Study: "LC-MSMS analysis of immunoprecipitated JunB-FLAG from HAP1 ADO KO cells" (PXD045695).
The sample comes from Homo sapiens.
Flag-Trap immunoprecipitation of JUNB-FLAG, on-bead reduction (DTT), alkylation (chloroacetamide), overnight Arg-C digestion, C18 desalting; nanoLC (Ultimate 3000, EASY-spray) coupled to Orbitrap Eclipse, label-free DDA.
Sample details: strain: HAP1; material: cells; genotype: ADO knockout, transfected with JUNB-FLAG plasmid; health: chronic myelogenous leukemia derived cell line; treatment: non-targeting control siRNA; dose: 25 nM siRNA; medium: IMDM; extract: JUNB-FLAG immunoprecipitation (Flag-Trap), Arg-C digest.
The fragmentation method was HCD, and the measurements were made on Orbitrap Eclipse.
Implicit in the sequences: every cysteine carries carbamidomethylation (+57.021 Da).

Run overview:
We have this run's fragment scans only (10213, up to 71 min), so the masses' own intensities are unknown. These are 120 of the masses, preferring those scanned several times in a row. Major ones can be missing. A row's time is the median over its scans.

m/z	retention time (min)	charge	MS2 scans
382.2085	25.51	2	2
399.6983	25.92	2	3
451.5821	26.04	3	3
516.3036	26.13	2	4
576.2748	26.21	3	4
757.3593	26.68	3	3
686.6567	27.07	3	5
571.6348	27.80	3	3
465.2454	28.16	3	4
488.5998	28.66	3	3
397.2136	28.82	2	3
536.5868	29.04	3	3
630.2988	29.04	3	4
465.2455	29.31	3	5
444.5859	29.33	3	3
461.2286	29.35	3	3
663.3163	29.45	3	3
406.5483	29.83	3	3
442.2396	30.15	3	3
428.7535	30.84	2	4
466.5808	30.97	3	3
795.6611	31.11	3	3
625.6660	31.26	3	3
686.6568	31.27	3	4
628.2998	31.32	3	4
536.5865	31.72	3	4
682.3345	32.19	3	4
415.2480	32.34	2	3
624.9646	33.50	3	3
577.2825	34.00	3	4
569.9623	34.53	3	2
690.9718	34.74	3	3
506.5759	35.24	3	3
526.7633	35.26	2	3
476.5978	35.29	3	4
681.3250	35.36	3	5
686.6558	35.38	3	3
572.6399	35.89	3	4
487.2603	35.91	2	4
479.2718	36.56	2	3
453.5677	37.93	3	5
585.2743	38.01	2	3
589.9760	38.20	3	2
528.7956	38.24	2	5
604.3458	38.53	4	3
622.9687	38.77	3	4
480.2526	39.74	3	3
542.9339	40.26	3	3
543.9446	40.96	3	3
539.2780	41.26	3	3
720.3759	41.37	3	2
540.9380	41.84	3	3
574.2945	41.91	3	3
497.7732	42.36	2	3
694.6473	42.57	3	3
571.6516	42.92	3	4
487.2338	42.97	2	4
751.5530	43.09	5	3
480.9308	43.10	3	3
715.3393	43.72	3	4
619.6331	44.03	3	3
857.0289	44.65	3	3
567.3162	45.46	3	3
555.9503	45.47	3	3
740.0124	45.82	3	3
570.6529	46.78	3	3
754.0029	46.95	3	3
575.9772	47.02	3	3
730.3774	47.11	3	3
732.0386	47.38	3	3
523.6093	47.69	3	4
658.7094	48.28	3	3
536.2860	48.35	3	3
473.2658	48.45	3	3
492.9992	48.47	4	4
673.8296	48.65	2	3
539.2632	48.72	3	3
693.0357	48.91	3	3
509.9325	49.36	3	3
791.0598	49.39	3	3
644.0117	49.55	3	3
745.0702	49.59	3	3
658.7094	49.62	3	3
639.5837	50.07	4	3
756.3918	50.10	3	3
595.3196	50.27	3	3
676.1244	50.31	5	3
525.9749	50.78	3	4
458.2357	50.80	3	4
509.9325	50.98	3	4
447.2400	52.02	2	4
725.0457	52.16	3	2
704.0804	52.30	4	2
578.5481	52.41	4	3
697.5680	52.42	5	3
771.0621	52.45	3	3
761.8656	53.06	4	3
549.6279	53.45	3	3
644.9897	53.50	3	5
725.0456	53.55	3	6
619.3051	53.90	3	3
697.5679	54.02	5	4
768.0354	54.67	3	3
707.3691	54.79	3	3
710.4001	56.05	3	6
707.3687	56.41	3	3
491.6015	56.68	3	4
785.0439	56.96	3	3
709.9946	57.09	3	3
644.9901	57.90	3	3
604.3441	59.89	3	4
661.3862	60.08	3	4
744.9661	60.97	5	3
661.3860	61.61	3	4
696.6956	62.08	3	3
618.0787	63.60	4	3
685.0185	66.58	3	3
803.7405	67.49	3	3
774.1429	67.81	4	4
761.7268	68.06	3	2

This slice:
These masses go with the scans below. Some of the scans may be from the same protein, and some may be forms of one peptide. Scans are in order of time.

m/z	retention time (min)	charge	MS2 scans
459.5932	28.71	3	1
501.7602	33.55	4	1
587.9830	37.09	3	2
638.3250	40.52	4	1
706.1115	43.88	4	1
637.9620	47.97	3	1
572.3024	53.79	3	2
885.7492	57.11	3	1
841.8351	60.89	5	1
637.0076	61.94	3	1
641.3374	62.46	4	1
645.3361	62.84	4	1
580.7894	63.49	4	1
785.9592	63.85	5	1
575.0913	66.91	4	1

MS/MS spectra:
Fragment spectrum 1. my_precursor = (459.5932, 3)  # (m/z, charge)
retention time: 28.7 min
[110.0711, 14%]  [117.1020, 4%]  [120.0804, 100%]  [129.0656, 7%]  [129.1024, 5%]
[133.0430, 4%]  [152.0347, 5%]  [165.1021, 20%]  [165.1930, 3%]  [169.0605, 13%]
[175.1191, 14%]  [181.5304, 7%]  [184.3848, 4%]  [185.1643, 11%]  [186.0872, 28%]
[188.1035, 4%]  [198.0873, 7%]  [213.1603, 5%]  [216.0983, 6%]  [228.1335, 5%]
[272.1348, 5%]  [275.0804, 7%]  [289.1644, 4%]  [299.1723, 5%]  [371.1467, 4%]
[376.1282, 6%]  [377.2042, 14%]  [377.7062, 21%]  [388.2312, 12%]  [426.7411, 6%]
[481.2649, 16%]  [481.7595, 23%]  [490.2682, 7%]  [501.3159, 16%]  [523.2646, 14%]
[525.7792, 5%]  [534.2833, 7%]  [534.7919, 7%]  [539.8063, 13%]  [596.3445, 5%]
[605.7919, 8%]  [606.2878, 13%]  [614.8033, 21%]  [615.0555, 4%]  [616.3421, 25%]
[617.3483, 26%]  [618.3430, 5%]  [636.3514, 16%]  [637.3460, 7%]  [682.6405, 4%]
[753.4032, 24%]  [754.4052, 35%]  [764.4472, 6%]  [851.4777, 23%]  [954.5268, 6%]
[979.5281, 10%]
Proposed peptides:
#1 GQIVQSKINSFR (0.99)
Protein: Cytoskeleton-associated protein 2 (CKAP2, Q8WWK9)
Fragment ions: immonium F = 120.08 | b2-NH3 = 169.06 | y1 = 175.12 | IV-CO internal = 185.16 | b2 = 186.09 | QS-CO internal = 188.10 | QS-H2O internal = 198.09 | IV internal = 213.16 | QS internal = 216.10 | VQ internal = 228.13 | b3 = 299.17 | y8-H2O²⁺ = 481.26 | y8-NH3²⁺ = 481.76 | y8²⁺ = 490.27 | y4 = 523.26 | y9²⁺ = 539.81 | y10²⁺ = 596.34 | y5-H2O = 618.34 | y5 = 636.35 | y6 = 764.45 | y7 = 851.48 | y8 = 979.53
Further peaks fit a co-eluting peptide: FCNTVHDIVNR [z=3] - y2 = 289.16 | y3 = 388.23 | y4 = 501.32 | y5 = 616.34 | y6 = 753.40

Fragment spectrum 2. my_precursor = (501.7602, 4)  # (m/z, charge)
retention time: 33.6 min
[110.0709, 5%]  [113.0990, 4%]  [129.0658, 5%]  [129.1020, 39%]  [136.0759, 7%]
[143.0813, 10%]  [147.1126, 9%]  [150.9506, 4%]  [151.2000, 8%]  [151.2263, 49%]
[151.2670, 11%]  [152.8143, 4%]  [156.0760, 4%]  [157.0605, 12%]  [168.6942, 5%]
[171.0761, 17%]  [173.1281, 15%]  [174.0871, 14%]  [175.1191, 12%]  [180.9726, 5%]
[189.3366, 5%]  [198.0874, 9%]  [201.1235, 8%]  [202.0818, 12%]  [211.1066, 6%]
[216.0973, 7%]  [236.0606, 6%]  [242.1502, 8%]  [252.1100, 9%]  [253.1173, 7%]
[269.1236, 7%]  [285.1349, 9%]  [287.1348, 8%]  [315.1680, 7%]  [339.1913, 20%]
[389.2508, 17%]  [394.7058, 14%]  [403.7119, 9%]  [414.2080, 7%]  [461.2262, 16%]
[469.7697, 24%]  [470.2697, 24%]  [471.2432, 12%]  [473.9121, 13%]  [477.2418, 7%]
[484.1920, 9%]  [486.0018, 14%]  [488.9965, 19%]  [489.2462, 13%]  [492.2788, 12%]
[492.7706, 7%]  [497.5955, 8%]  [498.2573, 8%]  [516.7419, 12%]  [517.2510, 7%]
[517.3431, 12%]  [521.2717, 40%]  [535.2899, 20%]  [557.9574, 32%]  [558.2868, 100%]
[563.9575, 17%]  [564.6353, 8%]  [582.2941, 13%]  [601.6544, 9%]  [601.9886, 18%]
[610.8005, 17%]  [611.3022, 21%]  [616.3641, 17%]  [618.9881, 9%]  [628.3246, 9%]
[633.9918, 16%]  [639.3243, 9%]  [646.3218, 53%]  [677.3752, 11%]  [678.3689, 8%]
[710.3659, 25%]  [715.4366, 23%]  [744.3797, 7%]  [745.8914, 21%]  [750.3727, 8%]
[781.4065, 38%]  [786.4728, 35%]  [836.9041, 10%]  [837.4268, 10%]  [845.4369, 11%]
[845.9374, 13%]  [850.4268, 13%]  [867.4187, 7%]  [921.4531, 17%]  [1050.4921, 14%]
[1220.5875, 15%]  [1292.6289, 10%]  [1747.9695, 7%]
Proposed peptides:
#1 NSLQAAKAGLEDECKTLR (0.99)
Protein: Transport and Golgi organization protein 1 homolog (MIA3, Q5JRA6)
Fragment ions: a2 = 174.09 | y1 = 175.12 | b2 = 202.08 | AGL internal = 242.15 | b3 = 315.17 | y5²⁺ = 339.19 | y3 = 389.25 | y6-H2O²⁺ = 394.71 | y6²⁺ = 403.71 | y7²⁺ = 461.23 | y12³⁺ = 473.91 | y13³⁺ = 497.60 | y8-H2O²⁺ = 516.74 | y4 = 517.34 | y14³⁺ = 521.27 | y15³⁺ = 563.96 | y9²⁺ = 582.29 | y16³⁺ = 601.65 | y16³⁺ 13C = 601.99 | y10²⁺ = 610.80 | y10²⁺ 13C = 611.30 | y11²⁺ = 646.32 | y5 = 677.38 | y12²⁺ = 710.37 | y13²⁺ = 745.89 | y14²⁺ = 781.41 | y15-NH3²⁺ = 836.90 | y15²⁺ = 845.44 | y15²⁺ 13C = 845.94 | y7 = 921.45 | y8 = 1050.49 | y10 = 1220.59

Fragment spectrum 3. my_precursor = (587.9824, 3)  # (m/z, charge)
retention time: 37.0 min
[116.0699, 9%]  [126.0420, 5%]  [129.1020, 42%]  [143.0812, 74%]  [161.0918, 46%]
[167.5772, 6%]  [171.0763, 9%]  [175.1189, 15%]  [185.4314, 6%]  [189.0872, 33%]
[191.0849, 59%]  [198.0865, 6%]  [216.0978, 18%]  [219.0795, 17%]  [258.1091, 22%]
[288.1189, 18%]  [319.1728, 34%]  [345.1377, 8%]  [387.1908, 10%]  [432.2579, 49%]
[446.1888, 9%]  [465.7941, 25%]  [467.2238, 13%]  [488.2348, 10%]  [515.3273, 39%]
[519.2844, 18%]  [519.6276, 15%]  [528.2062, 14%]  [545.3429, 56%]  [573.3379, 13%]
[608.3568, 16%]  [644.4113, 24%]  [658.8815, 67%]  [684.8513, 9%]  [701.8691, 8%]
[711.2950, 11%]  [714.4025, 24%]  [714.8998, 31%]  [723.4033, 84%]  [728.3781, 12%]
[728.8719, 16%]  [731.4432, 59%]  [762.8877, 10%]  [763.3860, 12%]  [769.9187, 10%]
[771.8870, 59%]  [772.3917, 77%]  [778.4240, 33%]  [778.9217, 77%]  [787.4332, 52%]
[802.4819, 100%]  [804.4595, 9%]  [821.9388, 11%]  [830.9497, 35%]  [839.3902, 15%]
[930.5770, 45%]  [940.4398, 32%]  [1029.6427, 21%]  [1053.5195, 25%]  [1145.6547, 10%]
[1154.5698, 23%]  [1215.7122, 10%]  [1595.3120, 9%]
Proposed peptides:
#1 TSQETADVKASVLLGSR (0.99)
Protein: Nuclear pore complex protein Nup93 (NUP93, Q8N1F7)
Fragment ions: a2 = 161.09 | b2-H2O = 171.08 | y1 = 175.12 | b2 = 189.09 | SQ-H2O internal = 198.09 | SQ internal = 216.10 | QE internal = 258.11 | TAD internal = 288.12 | y3 = 319.17 | TADV internal = 387.19 | y4 = 432.26 | b4 = 446.19 | y9²⁺ = 465.79 | y10²⁺ = 515.33 | y5 = 545.34 | y12²⁺ = 608.36 | y6 = 644.41 | y13²⁺ = 658.88 | y14²⁺ = 723.40 | y7 = 731.44 | y15-H2O²⁺ = 778.42 | y15-NH3²⁺ = 778.92 | y15²⁺ = 787.43 | y8 = 802.48 | y16-H2O²⁺ = 821.94 | y16²⁺ = 830.95 | y9 = 930.58 | y10 = 1029.64 | y12 = 1215.71

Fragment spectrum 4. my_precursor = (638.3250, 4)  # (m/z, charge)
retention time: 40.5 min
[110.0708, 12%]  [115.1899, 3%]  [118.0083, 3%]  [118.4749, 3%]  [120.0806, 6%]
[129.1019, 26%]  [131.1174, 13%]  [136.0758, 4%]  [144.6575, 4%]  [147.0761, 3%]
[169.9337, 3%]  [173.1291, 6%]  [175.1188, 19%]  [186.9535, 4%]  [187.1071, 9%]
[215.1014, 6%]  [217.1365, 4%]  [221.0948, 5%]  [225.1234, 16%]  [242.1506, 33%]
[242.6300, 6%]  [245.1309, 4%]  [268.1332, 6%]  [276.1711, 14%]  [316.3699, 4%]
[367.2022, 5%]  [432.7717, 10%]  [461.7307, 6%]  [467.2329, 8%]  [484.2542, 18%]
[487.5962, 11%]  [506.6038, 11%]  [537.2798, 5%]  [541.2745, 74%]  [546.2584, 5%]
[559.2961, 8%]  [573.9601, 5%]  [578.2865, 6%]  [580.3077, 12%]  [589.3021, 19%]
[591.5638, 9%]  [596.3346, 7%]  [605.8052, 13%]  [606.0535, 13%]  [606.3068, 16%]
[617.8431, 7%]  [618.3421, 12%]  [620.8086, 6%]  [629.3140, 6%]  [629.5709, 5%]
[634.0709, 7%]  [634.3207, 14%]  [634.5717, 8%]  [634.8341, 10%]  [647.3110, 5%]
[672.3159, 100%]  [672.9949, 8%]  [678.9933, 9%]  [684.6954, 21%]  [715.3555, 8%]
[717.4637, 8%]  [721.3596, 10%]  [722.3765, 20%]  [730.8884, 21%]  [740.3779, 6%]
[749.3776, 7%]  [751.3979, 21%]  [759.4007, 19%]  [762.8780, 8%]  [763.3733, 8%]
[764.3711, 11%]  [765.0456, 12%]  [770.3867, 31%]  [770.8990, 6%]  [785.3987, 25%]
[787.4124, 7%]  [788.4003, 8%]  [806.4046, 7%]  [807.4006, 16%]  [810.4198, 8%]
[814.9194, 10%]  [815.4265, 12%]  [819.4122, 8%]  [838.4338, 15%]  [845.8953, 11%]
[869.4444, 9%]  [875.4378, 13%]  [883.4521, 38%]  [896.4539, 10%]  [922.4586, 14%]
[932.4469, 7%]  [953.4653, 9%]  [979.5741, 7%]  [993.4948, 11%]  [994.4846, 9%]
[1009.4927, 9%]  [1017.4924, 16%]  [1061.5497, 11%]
Proposed peptides:
#1 IQFKQDDGTGPEKIAHIMGPPDR (0.99)
Protein: Far upstream element-binding protein 2 (KHSRP, Q92945)
Fragment ions: immonium H = 110.07 | immonium F = 120.08 | y1 = 175.12 | IM-CO internal = 217.14 | b2-NH3 = 225.12 | b2 = 242.15 | y4²⁺ = 242.63 | IM internal = 245.13 | FK internal = 276.17 | y8²⁺ = 461.73 | y4 = 484.25 | y13³⁺ = 487.60 | y14³⁺ = 506.60 | y5 = 541.27 | y16³⁺ = 559.30 | b16³⁺ = 589.30 | y11²⁺ = 617.84 | prec-NH3⁴⁺ = 634.07 | prec-NH3⁴⁺ 13C = 634.32 | prec-NH3⁴⁺ 13C2 = 634.57 | y6 = 672.32 | y20³⁺ = 721.36 | y13-NH3²⁺ = 722.38 | y13²⁺ = 730.89 | y14²⁺ = 759.40 | y21³⁺ = 770.39 | y7 = 785.40 | b15-NH3²⁺ = 806.40 | b15²⁺ = 814.92 | b15²⁺ 13C = 815.43 | y16²⁺ = 838.43 | b7 = 875.44 | b16²⁺ = 883.45 | y8 = 922.46 | b8 = 932.45 | y18²⁺ = 953.47 | y9 = 993.49 | y19²⁺ = 1017.49

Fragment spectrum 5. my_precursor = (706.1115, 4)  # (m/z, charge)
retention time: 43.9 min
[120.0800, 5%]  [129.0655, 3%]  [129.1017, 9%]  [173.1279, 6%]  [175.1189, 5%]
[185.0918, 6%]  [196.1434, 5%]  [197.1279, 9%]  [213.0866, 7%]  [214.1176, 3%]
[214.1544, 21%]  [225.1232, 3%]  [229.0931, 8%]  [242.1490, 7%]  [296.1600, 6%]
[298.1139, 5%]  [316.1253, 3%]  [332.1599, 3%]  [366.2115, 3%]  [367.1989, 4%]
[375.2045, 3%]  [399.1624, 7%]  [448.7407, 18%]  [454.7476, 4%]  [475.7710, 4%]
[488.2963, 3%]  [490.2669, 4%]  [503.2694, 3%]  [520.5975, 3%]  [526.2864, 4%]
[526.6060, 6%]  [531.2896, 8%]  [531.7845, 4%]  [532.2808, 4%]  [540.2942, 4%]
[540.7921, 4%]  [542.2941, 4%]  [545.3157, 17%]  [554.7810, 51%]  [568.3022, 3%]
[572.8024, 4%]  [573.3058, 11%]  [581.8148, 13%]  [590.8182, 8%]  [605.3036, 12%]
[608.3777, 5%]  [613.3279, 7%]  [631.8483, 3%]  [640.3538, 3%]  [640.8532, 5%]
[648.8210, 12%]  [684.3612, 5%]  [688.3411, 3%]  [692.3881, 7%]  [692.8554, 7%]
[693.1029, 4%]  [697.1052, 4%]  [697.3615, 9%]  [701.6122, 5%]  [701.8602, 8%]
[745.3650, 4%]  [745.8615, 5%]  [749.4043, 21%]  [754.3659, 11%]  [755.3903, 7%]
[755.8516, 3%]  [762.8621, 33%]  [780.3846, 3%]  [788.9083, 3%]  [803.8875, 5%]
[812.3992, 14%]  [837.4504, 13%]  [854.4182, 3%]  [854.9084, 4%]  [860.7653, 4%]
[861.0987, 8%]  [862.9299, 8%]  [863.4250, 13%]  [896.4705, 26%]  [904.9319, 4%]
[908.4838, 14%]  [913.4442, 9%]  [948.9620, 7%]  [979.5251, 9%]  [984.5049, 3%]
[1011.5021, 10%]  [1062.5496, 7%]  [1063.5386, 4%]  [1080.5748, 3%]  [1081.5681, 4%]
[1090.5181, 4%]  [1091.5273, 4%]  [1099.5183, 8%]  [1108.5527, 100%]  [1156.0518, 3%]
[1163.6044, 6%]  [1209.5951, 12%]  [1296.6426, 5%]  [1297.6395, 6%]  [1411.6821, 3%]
Proposed peptides:
#1 QIAAKIGGDAATTVNNSTPDFGFGGQKR (0.99)
Protein: Far upstream element-binding protein 2 (KHSRP, Q92945)
Fragment ions: immonium F = 120.08 | y1 = 175.12 | PD-CO internal = 185.09 | PD internal = 213.09 | VN internal = 214.12 | a2 = 214.15 | b2-NH3 = 225.12 | NN internal = 229.09 | b2 = 242.15 | b3-NH3 = 296.16 | NNS-H2O internal = 298.11 | NNS internal = 316.13 | b4-H2O = 366.21 | b4-NH3 = 367.20 | y7²⁺ = 375.20 | y8²⁺ = 448.74 | b10-NH3²⁺ = 454.75 | y4 = 488.30 | b11-NH3²⁺ = 490.27 | b12-H2O²⁺ = 540.29 | b12-NH3²⁺ = 540.79 | y5 = 545.32 | y10²⁺ = 554.78 | b13-H2O²⁺ = 590.82 | y11²⁺ = 605.30 | b6-NH3 = 608.38 | b14-H2O²⁺ = 640.35 | b14-H2O²⁺ 13C = 640.85 | y12²⁺ = 648.82 | y6 = 692.39 | prec-H2O⁴⁺ = 701.61 | prec-NH3⁴⁺ = 701.86 | y7 = 749.40 | y14²⁺ = 762.86 | y15-NH3²⁺ = 803.89 | y15²⁺ = 812.40 | b9-NH3 = 837.45 | y26³⁺ = 860.77 | y26³⁺ 13C = 861.10 | y16²⁺ = 862.93 | y16²⁺ 13C = 863.43 | y8 = 896.47 | y17-NH3²⁺ = 904.93 | b10-NH3 = 908.48 | y17²⁺ = 913.44 | y18²⁺ = 948.96 | b11-NH3 = 979.53 | y9 = 1011.50 | b12-NH3 = 1080.57 | y10-NH3 = 1091.53 | y10 = 1108.55 | y11 = 1209.60 | y12 = 1296.64 | y12 13C = 1297.64

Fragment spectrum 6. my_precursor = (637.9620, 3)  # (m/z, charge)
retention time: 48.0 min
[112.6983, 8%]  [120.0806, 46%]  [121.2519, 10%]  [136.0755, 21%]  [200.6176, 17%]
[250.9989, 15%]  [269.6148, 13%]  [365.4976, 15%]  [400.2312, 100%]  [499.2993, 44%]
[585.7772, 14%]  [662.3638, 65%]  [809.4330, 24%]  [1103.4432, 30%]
Proposed peptides:
#1 SCQKSYSFDFYVPQR (0.90)
Protein: Out at first protein homolog (OAF, Q86UD1)
Fragment ions: immonium F = 120.08 | immonium Y = 136.08 | y3²⁺ = 200.62 | y3 = 400.23 | y4 = 499.30 | y5 = 662.36 | y6 = 809.43 | b9 = 1103.44

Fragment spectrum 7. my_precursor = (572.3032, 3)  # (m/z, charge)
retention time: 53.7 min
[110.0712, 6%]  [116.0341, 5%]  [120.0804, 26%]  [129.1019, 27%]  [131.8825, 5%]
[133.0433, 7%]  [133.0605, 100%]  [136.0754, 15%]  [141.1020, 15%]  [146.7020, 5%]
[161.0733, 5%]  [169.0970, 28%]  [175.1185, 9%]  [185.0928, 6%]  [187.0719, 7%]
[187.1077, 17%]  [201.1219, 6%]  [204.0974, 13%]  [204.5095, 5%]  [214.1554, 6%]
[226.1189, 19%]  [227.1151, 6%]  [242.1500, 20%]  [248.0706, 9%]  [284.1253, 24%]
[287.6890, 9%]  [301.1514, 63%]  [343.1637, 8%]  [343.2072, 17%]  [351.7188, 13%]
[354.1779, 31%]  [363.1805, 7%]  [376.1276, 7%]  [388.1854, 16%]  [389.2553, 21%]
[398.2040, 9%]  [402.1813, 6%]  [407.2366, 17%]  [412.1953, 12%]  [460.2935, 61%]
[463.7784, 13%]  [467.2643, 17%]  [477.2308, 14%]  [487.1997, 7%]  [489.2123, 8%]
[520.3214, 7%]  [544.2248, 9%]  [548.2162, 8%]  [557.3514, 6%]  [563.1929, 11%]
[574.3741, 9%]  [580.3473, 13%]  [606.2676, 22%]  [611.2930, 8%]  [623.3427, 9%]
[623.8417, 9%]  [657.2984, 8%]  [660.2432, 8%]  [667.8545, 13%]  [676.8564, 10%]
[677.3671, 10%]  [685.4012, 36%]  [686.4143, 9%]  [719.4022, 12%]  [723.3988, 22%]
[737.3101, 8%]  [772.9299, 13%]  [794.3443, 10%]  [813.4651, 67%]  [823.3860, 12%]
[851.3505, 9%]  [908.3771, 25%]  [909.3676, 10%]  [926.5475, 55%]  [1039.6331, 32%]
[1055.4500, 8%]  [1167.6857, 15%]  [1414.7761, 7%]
Proposed peptides:
#1 KLFAPQQILQCSPAN (0.99)
Protein: Thymidine kinase, cytosolic (TK1, P04183)
Fragment ions: y1-NH3 = 116.03 | immonium F = 120.08 | immonium C(cam) = 133.04 | y1 = 133.06 | AP-CO internal = 141.10 | AP internal = 169.10 | SP internal = 185.09 | y2-NH3 = 187.07 | y2 = 204.10 | QI-CO internal = 214.16 | PQ internal = 226.12 | QI internal = 242.15 | CS internal = 248.07 | y3-NH3 = 284.13 | y3 = 301.15 | b6²⁺ = 343.21 | PQQ internal = 354.18 | QCS internal = 376.13 | y4 = 388.19 | b3 = 389.26 | LQC internal = 402.18 | b7²⁺ = 407.24 | b4 = 460.29 | b8²⁺ = 463.78 | PQQI internal = 467.26 | LQCS internal = 489.21 | b9²⁺ = 520.32 | y5 = 548.22 | b5 = 557.35 | PQQIL internal = 580.35 | b6 = 685.40 | b7 = 813.47 | b8 = 926.55 | b9 = 1039.63 | b10 = 1167.69

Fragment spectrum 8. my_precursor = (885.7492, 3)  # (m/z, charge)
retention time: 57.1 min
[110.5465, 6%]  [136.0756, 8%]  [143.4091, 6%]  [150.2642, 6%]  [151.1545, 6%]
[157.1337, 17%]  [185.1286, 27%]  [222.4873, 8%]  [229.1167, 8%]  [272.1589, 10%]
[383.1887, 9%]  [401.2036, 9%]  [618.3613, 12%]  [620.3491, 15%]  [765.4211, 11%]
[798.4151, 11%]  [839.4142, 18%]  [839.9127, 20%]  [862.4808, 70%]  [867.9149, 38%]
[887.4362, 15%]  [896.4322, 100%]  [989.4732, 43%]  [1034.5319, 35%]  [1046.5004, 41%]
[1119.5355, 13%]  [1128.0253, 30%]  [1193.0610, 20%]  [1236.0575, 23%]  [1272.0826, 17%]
Proposed peptides: unassigned

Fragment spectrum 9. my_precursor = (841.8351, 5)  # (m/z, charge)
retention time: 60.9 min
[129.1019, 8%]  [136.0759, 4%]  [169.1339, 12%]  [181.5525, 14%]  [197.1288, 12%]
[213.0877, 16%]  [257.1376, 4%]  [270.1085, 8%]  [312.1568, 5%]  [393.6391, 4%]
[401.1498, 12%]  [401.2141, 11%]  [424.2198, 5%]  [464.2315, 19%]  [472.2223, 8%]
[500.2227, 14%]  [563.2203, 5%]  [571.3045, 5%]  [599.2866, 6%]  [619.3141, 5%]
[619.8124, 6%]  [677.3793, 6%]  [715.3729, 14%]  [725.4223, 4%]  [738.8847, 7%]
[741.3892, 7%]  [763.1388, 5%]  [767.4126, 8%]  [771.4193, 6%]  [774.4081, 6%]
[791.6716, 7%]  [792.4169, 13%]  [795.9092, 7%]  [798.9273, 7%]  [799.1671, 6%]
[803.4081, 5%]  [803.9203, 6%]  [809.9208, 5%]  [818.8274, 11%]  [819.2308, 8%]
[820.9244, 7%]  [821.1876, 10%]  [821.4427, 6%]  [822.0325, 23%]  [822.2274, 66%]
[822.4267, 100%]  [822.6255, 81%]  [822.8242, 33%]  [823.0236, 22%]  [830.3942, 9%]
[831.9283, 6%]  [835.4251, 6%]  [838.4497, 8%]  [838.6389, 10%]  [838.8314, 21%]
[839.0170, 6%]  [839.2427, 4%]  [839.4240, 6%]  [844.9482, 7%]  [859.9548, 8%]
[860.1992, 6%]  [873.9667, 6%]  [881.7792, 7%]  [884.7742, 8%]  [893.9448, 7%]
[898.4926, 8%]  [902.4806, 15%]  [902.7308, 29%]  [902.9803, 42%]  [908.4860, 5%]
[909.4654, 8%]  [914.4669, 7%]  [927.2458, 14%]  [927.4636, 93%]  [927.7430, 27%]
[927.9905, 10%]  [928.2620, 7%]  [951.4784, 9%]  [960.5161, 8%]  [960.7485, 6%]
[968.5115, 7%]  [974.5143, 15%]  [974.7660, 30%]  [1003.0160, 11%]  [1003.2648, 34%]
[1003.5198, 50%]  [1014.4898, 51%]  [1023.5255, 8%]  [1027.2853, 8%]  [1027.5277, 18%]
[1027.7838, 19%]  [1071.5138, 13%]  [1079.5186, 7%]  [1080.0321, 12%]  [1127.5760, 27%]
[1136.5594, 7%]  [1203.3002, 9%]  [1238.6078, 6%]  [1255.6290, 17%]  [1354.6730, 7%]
Proposed peptides:
#1 VPDGMVGLIIGRGGEQINKIQQDSGCKVQISPDSGGLPER (0.90)
Protein: Far upstream element-binding protein 2 (KHSRP, Q92945)
Fragment ions: a2 = 169.13 | b2 = 197.13 | PDG internal = 270.11 | b3 = 312.16 | PDGM internal = 401.15 | y3 = 401.21 | y9²⁺ = 464.23 | a5 = 472.22 | b5 = 500.22 | b6 = 599.29 | y12-H2O²⁺ = 619.31 | y12-NH3²⁺ = 619.81 | y7 = 715.37 | y8 = 830.39 | b17-NH3²⁺ = 838.45 | y17²⁺ = 893.94 | y9 = 927.46 | y10 = 1014.49 | y20²⁺ = 1079.52 | y11 = 1127.58 | y12-NH3 = 1238.61 | y12 = 1255.63

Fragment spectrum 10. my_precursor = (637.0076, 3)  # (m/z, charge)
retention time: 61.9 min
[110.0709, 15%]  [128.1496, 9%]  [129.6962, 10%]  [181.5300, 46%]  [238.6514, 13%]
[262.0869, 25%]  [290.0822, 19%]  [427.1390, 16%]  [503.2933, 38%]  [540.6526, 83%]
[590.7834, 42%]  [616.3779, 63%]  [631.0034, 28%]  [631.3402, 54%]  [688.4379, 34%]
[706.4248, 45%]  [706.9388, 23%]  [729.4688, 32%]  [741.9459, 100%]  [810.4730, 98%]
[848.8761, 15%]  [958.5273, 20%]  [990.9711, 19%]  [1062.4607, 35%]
Proposed peptides:
#1 CEHAARIINDLLQSLR (0.90)
Protein: Far upstream element-binding protein 2 (KHSRP, Q92945)
Fragment ions: immonium H = 110.07 | a2 = 262.09 | b2 = 290.08 | b3 = 427.14 | y4 = 503.29 | y14³⁺ = 540.65 | b10²⁺ = 590.78 | y5 = 616.38 | prec-H2O³⁺ = 631.00 | prec-NH3³⁺ = 631.34 | y12²⁺ = 706.42 | y6 = 729.47 | y13²⁺ = 741.95 | y14²⁺ = 810.47 | y8 = 958.53

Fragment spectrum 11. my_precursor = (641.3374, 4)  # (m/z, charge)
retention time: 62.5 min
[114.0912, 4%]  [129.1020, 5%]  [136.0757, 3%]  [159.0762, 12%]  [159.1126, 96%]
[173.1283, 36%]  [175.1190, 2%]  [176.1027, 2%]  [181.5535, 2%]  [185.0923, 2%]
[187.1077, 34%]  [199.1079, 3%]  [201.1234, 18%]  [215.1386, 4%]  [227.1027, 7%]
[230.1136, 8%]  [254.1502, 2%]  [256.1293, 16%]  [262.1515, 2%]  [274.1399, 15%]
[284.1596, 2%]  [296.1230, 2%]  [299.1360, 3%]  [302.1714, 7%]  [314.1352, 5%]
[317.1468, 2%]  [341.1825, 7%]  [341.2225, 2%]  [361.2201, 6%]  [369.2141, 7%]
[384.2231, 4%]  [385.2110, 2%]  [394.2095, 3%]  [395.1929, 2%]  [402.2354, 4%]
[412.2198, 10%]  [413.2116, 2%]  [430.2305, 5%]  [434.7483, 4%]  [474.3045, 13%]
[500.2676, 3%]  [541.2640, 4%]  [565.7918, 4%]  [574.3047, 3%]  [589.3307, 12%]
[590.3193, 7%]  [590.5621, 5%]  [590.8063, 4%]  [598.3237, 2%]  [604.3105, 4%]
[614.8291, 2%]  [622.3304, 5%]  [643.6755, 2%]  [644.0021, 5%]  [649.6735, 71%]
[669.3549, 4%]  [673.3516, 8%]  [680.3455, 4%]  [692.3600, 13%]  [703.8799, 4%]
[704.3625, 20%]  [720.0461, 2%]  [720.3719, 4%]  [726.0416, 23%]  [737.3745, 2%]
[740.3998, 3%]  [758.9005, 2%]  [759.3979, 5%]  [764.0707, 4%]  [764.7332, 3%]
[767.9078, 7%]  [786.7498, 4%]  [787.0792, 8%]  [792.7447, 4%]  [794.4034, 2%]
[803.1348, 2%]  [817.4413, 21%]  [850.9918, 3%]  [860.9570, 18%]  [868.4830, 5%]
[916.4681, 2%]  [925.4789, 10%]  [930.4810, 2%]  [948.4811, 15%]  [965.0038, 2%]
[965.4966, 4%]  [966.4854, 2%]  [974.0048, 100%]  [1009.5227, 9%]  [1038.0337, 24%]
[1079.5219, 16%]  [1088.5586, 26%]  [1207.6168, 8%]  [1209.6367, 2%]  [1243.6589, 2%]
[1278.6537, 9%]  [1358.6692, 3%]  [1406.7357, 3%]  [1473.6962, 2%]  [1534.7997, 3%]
Proposed peptides:
#1 SVSLTGAPESVQKAKMMLDDIVSR (0.99)
Protein: Far upstream element-binding protein 2 (KHSRP, Q92945)
Fragment ions: TG internal = 159.08 | a2 = 159.11 | SL-CO internal = 173.13 | y1 = 175.12 | b2 = 187.11 | PE-CO internal = 199.11 | SL internal = 201.12 | LT internal = 215.14 | PE internal = 227.10 | TGA internal = 230.11 | b3-H2O = 256.13 | y2 = 262.15 | b3 = 274.14 | SLT-H2O internal = 284.16 | PES-H2O internal = 296.12 | SLT internal = 302.17 | PES internal = 314.14 | y3 = 361.22 | b4-H2O = 369.21 | y4 = 474.30 | PESVQ internal = 541.26 | y15³⁺ = 574.30 | y5 = 589.33 | b7-H2O = 598.32 | y10²⁺ = 604.31 | y17³⁺ = 649.67 | b14-H2O²⁺ = 669.35 | y18³⁺ = 673.35 | y19³⁺ = 692.36 | y12²⁺ = 703.88 | y6 = 704.36 | y20³⁺ = 726.04 | y13-H2O²⁺ = 758.90 | y13-NH3²⁺ = 759.40 | y13²⁺ = 767.91 | y22³⁺ = 792.74 | y7 = 817.44 | y15²⁺ = 860.96 | y16-H2O²⁺ = 916.47 | y16²⁺ = 925.48 | y8 = 948.48 | y17-H2O²⁺ = 965.00 | y17-NH3²⁺ = 965.50 | y17²⁺ = 974.00 | y18²⁺ = 1009.52 | y19²⁺ = 1038.03 | y9 = 1079.52 | y20²⁺ = 1088.56 | y10 = 1207.62 | y11 = 1278.65 | y13 = 1534.80

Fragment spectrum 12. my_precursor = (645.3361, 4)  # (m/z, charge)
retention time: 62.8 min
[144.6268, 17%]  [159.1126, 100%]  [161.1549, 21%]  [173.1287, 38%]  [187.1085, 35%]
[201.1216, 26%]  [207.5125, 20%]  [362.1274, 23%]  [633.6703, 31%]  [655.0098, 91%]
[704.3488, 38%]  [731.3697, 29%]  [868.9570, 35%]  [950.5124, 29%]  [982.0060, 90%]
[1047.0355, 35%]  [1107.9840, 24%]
Proposed peptides:
#1 SVSLTGAPESVQKAKM(+15.99)MLDDIVSR (0.30)
#2 SVSLTGAPESVQKAKMM(+15.99)LDDIVSR (0.30)
Same sequence; the site is what is uncertain.
Protein: Far upstream element-binding protein 2 (KHSRP, Q92945), if the peptide is right
Fragment ions (best match): a2 = 159.11 | b2 = 187.11 | y17³⁺ = 655.01 | y6 = 704.35 | y20³⁺ = 731.37 | y15²⁺ = 868.96 | y17²⁺ = 982.01

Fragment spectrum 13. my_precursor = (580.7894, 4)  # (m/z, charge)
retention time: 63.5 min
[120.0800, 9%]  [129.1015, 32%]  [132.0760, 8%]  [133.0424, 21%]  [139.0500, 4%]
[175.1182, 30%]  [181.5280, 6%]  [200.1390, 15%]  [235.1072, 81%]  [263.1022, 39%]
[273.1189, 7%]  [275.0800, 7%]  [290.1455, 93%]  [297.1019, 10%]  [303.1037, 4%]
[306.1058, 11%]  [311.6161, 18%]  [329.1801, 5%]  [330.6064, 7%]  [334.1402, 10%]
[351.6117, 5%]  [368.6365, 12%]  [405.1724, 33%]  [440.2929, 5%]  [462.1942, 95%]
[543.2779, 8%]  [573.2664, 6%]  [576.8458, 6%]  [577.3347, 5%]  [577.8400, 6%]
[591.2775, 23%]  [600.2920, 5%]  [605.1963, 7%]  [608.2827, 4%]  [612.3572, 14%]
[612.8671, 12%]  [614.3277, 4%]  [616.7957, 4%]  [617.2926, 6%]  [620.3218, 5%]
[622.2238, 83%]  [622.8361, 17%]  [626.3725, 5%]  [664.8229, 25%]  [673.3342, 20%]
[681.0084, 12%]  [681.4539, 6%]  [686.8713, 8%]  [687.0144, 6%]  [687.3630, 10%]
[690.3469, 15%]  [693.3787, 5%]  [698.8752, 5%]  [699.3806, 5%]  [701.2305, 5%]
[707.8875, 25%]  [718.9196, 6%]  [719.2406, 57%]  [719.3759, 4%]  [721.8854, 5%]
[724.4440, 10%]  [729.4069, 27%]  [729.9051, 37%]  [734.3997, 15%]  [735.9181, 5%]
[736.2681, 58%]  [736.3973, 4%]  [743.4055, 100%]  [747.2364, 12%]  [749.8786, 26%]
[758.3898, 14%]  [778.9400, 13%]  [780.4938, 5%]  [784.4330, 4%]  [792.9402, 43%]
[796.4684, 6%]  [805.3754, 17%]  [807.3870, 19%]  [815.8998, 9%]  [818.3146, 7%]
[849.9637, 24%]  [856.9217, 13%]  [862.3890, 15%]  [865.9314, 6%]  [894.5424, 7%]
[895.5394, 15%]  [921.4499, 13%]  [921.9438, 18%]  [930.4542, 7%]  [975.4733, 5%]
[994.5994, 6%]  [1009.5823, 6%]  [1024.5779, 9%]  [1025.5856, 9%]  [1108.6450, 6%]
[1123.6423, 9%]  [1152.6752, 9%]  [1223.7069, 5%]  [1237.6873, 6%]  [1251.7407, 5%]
Proposed peptides:
#1 DFAKEVDGLLRIGAVNCGDDR (0.99)
Protein: DnaJ homolog subfamily C member 10 (DNAJC10, Q8IXB1)
Fragment ions: immonium F = 120.08 | immonium C(cam) = 133.04 | y1 = 175.12 | AK internal = 200.14 | a2 = 235.11 | b2 = 263.10 | y2-NH3 = 273.12 | NC internal = 275.08 | y2 = 290.15 | y5-NH3²⁺ = 303.10 | y5²⁺ = 311.62 | AKE internal = 329.18 | b3 = 334.14 | y6²⁺ = 368.64 | y3 = 405.17 | y4 = 462.19 | b5-H2O = 573.27 | b5 = 591.28 | y5-NH3 = 605.20 | y11-NH3²⁺ = 608.28 | b11-NH3²⁺ = 614.33 | y11²⁺ = 616.80 | y11²⁺ 13C = 617.29 | b17³⁺ = 620.32 | y5 = 622.22 | b11²⁺ = 622.84 | y12-NH3²⁺ = 664.82 | y12²⁺ = 673.33 | b6 = 690.35 | b13-H2O²⁺ = 698.88 | b13-NH3²⁺ = 699.38 | b13²⁺ = 707.89 | y6-NH3 = 719.24 | b14-H2O²⁺ = 734.40 | y6 = 736.27 | b14²⁺ = 743.41 | y14-NH3²⁺ = 749.88 | y14²⁺ = 758.39 | b15-NH3²⁺ = 784.43 | b15²⁺ = 792.94 | b7 = 805.38 | y15-NH3²⁺ = 807.39 | y15²⁺ = 815.90 | y7-NH3 = 818.31 | b16²⁺ = 849.96 | y16-NH3²⁺ = 856.92 | b8 = 862.39 | b9 = 975.47

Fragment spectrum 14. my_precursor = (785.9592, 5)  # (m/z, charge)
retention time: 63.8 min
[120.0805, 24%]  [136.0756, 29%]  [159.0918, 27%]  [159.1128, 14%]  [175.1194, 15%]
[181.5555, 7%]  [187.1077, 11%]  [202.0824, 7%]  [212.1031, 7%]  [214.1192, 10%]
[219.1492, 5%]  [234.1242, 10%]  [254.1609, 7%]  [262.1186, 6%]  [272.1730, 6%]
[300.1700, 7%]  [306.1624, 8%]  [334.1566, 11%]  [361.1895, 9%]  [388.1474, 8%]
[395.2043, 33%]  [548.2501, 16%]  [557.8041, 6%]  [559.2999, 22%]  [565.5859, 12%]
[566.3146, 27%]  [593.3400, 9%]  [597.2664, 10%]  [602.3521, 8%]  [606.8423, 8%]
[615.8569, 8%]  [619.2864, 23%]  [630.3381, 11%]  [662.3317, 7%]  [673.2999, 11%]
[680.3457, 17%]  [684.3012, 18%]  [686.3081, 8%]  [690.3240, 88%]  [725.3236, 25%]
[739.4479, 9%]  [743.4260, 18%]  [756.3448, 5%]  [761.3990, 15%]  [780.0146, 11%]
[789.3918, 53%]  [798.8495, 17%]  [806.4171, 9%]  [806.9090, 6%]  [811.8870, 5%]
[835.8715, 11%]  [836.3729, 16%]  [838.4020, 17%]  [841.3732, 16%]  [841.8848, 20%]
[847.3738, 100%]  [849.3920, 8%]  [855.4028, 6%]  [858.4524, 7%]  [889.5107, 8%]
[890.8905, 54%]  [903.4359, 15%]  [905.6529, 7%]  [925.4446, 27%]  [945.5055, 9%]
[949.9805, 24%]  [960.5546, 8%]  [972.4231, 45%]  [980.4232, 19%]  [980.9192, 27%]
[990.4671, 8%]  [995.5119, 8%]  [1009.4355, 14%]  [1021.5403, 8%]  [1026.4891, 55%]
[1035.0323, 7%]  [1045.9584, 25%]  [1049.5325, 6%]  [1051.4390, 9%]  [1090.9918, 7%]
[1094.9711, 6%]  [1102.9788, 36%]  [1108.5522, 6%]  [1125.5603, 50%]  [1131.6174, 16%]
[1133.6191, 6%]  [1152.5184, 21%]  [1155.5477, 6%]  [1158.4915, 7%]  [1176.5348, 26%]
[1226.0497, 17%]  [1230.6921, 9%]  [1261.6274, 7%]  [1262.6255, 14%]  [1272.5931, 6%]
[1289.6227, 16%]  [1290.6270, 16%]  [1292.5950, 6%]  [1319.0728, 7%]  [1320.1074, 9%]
Proposed peptides:
#1 REFDAAVNSGELWFVNFYSPGCSHCHDLAPTWR (0.99)
Protein: DnaJ homolog subfamily C member 10 (DNAJC10, Q8IXB1)
Fragment ions: immonium F = 120.08 | immonium Y = 136.08 | immonium W = 159.09 | y1 = 175.12 | NS internal = 202.08 | VN internal = 214.12 | NF-CO internal = 234.12 | NF internal = 262.12 | LW internal = 300.17 | WF-CO internal = 306.16 | WF internal = 334.16 | FVN internal = 361.19 | NSGE internal = 388.15 | b7²⁺ = 395.20 | b4 = 548.25 | y4 = 559.30 | b5 = 619.29 | y5 = 630.34 | a6 = 662.33 | b6-NH3 = 673.30 | b6 = 690.32 | y6 = 743.43 | a7 = 761.40 | b7 = 789.39 | y13²⁺ = 798.85 | b14²⁺ = 811.89 | y14²⁺ = 847.37 | y7 = 858.45 | y15²⁺ = 890.89 | b8 = 903.44 | y16²⁺ = 972.42 | b9 = 990.47 | y8 = 995.51 | y17²⁺ = 1045.96 | y18²⁺ = 1102.98 | y19²⁺ = 1152.52 | y9 = 1155.55 | b11 = 1176.53 | y20²⁺ = 1226.05 | a12 = 1261.63 | b12-NH3 = 1272.59 | b12 = 1289.62 | b12 13C = 1290.63 | y10 = 1292.60

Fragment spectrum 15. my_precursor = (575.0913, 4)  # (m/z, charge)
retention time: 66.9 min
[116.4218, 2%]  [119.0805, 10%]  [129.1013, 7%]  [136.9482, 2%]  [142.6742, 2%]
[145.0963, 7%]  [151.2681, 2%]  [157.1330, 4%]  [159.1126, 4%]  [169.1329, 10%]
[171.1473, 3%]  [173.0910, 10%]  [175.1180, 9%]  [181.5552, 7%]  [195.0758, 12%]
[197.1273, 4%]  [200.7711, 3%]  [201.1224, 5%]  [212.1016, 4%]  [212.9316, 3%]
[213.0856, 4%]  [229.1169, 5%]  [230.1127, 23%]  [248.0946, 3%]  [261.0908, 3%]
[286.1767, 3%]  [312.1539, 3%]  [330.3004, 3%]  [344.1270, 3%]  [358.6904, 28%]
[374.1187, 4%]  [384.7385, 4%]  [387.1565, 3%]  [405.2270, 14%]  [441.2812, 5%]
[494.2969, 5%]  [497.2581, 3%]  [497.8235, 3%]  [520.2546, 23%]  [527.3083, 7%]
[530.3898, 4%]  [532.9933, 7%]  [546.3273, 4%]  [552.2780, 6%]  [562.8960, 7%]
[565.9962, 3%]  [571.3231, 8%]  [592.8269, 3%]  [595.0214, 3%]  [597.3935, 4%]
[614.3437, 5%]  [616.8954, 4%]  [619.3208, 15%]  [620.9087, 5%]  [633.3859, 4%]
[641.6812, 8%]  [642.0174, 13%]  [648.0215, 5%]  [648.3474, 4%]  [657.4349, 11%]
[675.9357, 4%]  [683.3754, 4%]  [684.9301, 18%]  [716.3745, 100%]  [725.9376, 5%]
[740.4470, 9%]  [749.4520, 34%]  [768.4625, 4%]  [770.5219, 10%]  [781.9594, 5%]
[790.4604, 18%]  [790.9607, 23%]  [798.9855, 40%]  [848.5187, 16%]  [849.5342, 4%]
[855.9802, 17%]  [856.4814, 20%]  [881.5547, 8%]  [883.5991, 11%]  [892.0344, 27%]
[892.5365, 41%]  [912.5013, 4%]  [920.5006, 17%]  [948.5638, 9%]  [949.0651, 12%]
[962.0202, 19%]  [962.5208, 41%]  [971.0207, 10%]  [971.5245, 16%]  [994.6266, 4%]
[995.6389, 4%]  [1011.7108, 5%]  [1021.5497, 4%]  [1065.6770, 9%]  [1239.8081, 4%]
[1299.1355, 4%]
Proposed peptides:
#1 TQTAISVVEEDLKLLQLKLR (0.99)
Protein: Transport and Golgi organization protein 1 homolog (MIA3, Q5JRA6)
Fragment ions: y1 = 175.12 | b2-H2O = 212.10 | b2-NH3 = 213.09 | b2 = 230.11 | TAI internal = 286.18 | EED internal = 374.12 | y13³⁺ = 532.99 | y9²⁺ = 562.90 | y15³⁺ = 595.02 | y5 = 657.43 | b7-H2O = 683.38 | y11²⁺ = 684.93 | y12-H2O²⁺ = 740.45 | y12²⁺ = 749.45 | y6 = 770.52 | y13²⁺ = 798.99 | y14²⁺ = 848.52 | y7 = 883.60 | y15²⁺ = 892.03 | y15²⁺ 13C = 892.54 | y8 = 1011.71 | y10 = 1239.81

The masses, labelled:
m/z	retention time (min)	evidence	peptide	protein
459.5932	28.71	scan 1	GQIVQSKINSFR	CKAP2
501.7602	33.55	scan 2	NSLQAAKAGLEDECKTLR	MIA3
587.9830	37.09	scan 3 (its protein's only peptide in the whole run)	TSQETADVKASVLLGSR	NUP93 (rests on one peptide)
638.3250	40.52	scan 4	IQFKQDDGTGPEKIAHIMGPPDR	KHSRP
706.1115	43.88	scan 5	QIAAKIGGDAATTVNNSTPDFGFGGQKR	KHSRP
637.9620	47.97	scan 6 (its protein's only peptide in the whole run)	SCQKSYSFDFYVPQR	OAF (rests on one peptide)
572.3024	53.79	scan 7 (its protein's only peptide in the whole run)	KLFAPQQILQCSPAN	TK1 (rests on one peptide)
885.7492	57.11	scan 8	unassigned	-
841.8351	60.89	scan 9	VPDGMVGLIIGRGGEQINKIQQDSGCKVQISPDSGGLPER	KHSRP
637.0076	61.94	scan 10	CEHAARIINDLLQSLR	KHSRP
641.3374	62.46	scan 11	SVSLTGAPESVQKAKMMLDDIVSR	KHSRP
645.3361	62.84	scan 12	SVSLTGAPESVQKAKM(+15.99)MLDDIVSR (only a guess)	KHSRP, if the peptide is right
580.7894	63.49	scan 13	DFAKEVDGLLRIGAVNCGDDR	DNAJC10
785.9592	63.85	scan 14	REFDAAVNSGELWFVNFYSPGCSHCHDLAPTWR	DNAJC10
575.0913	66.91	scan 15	TQTAISVVEEDLKLLQLKLR	MIA3

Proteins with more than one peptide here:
- Scans 2 and 15: 2 peptides of Transport and Golgi organization protein 1 homolog (MIA3, Q5JRA6). These scans cover residues 1460-1479 and 1500-1517 of its 1907 residues.
- Scans 4, 5, 9, 10 and 11: 5 peptides of Far upstream element-binding protein 2 (KHSRP, Q92945). These scans cover residues 83-110, 151-214 and 356-394 of its 711 residues. Scan 12 may belong here too.
- Scans 13 and 14: 2 peptides of DnaJ homolog subfamily C member 10 (DNAJC10, Q8IXB1). These scans cover residues 137-190 of its 793 residues.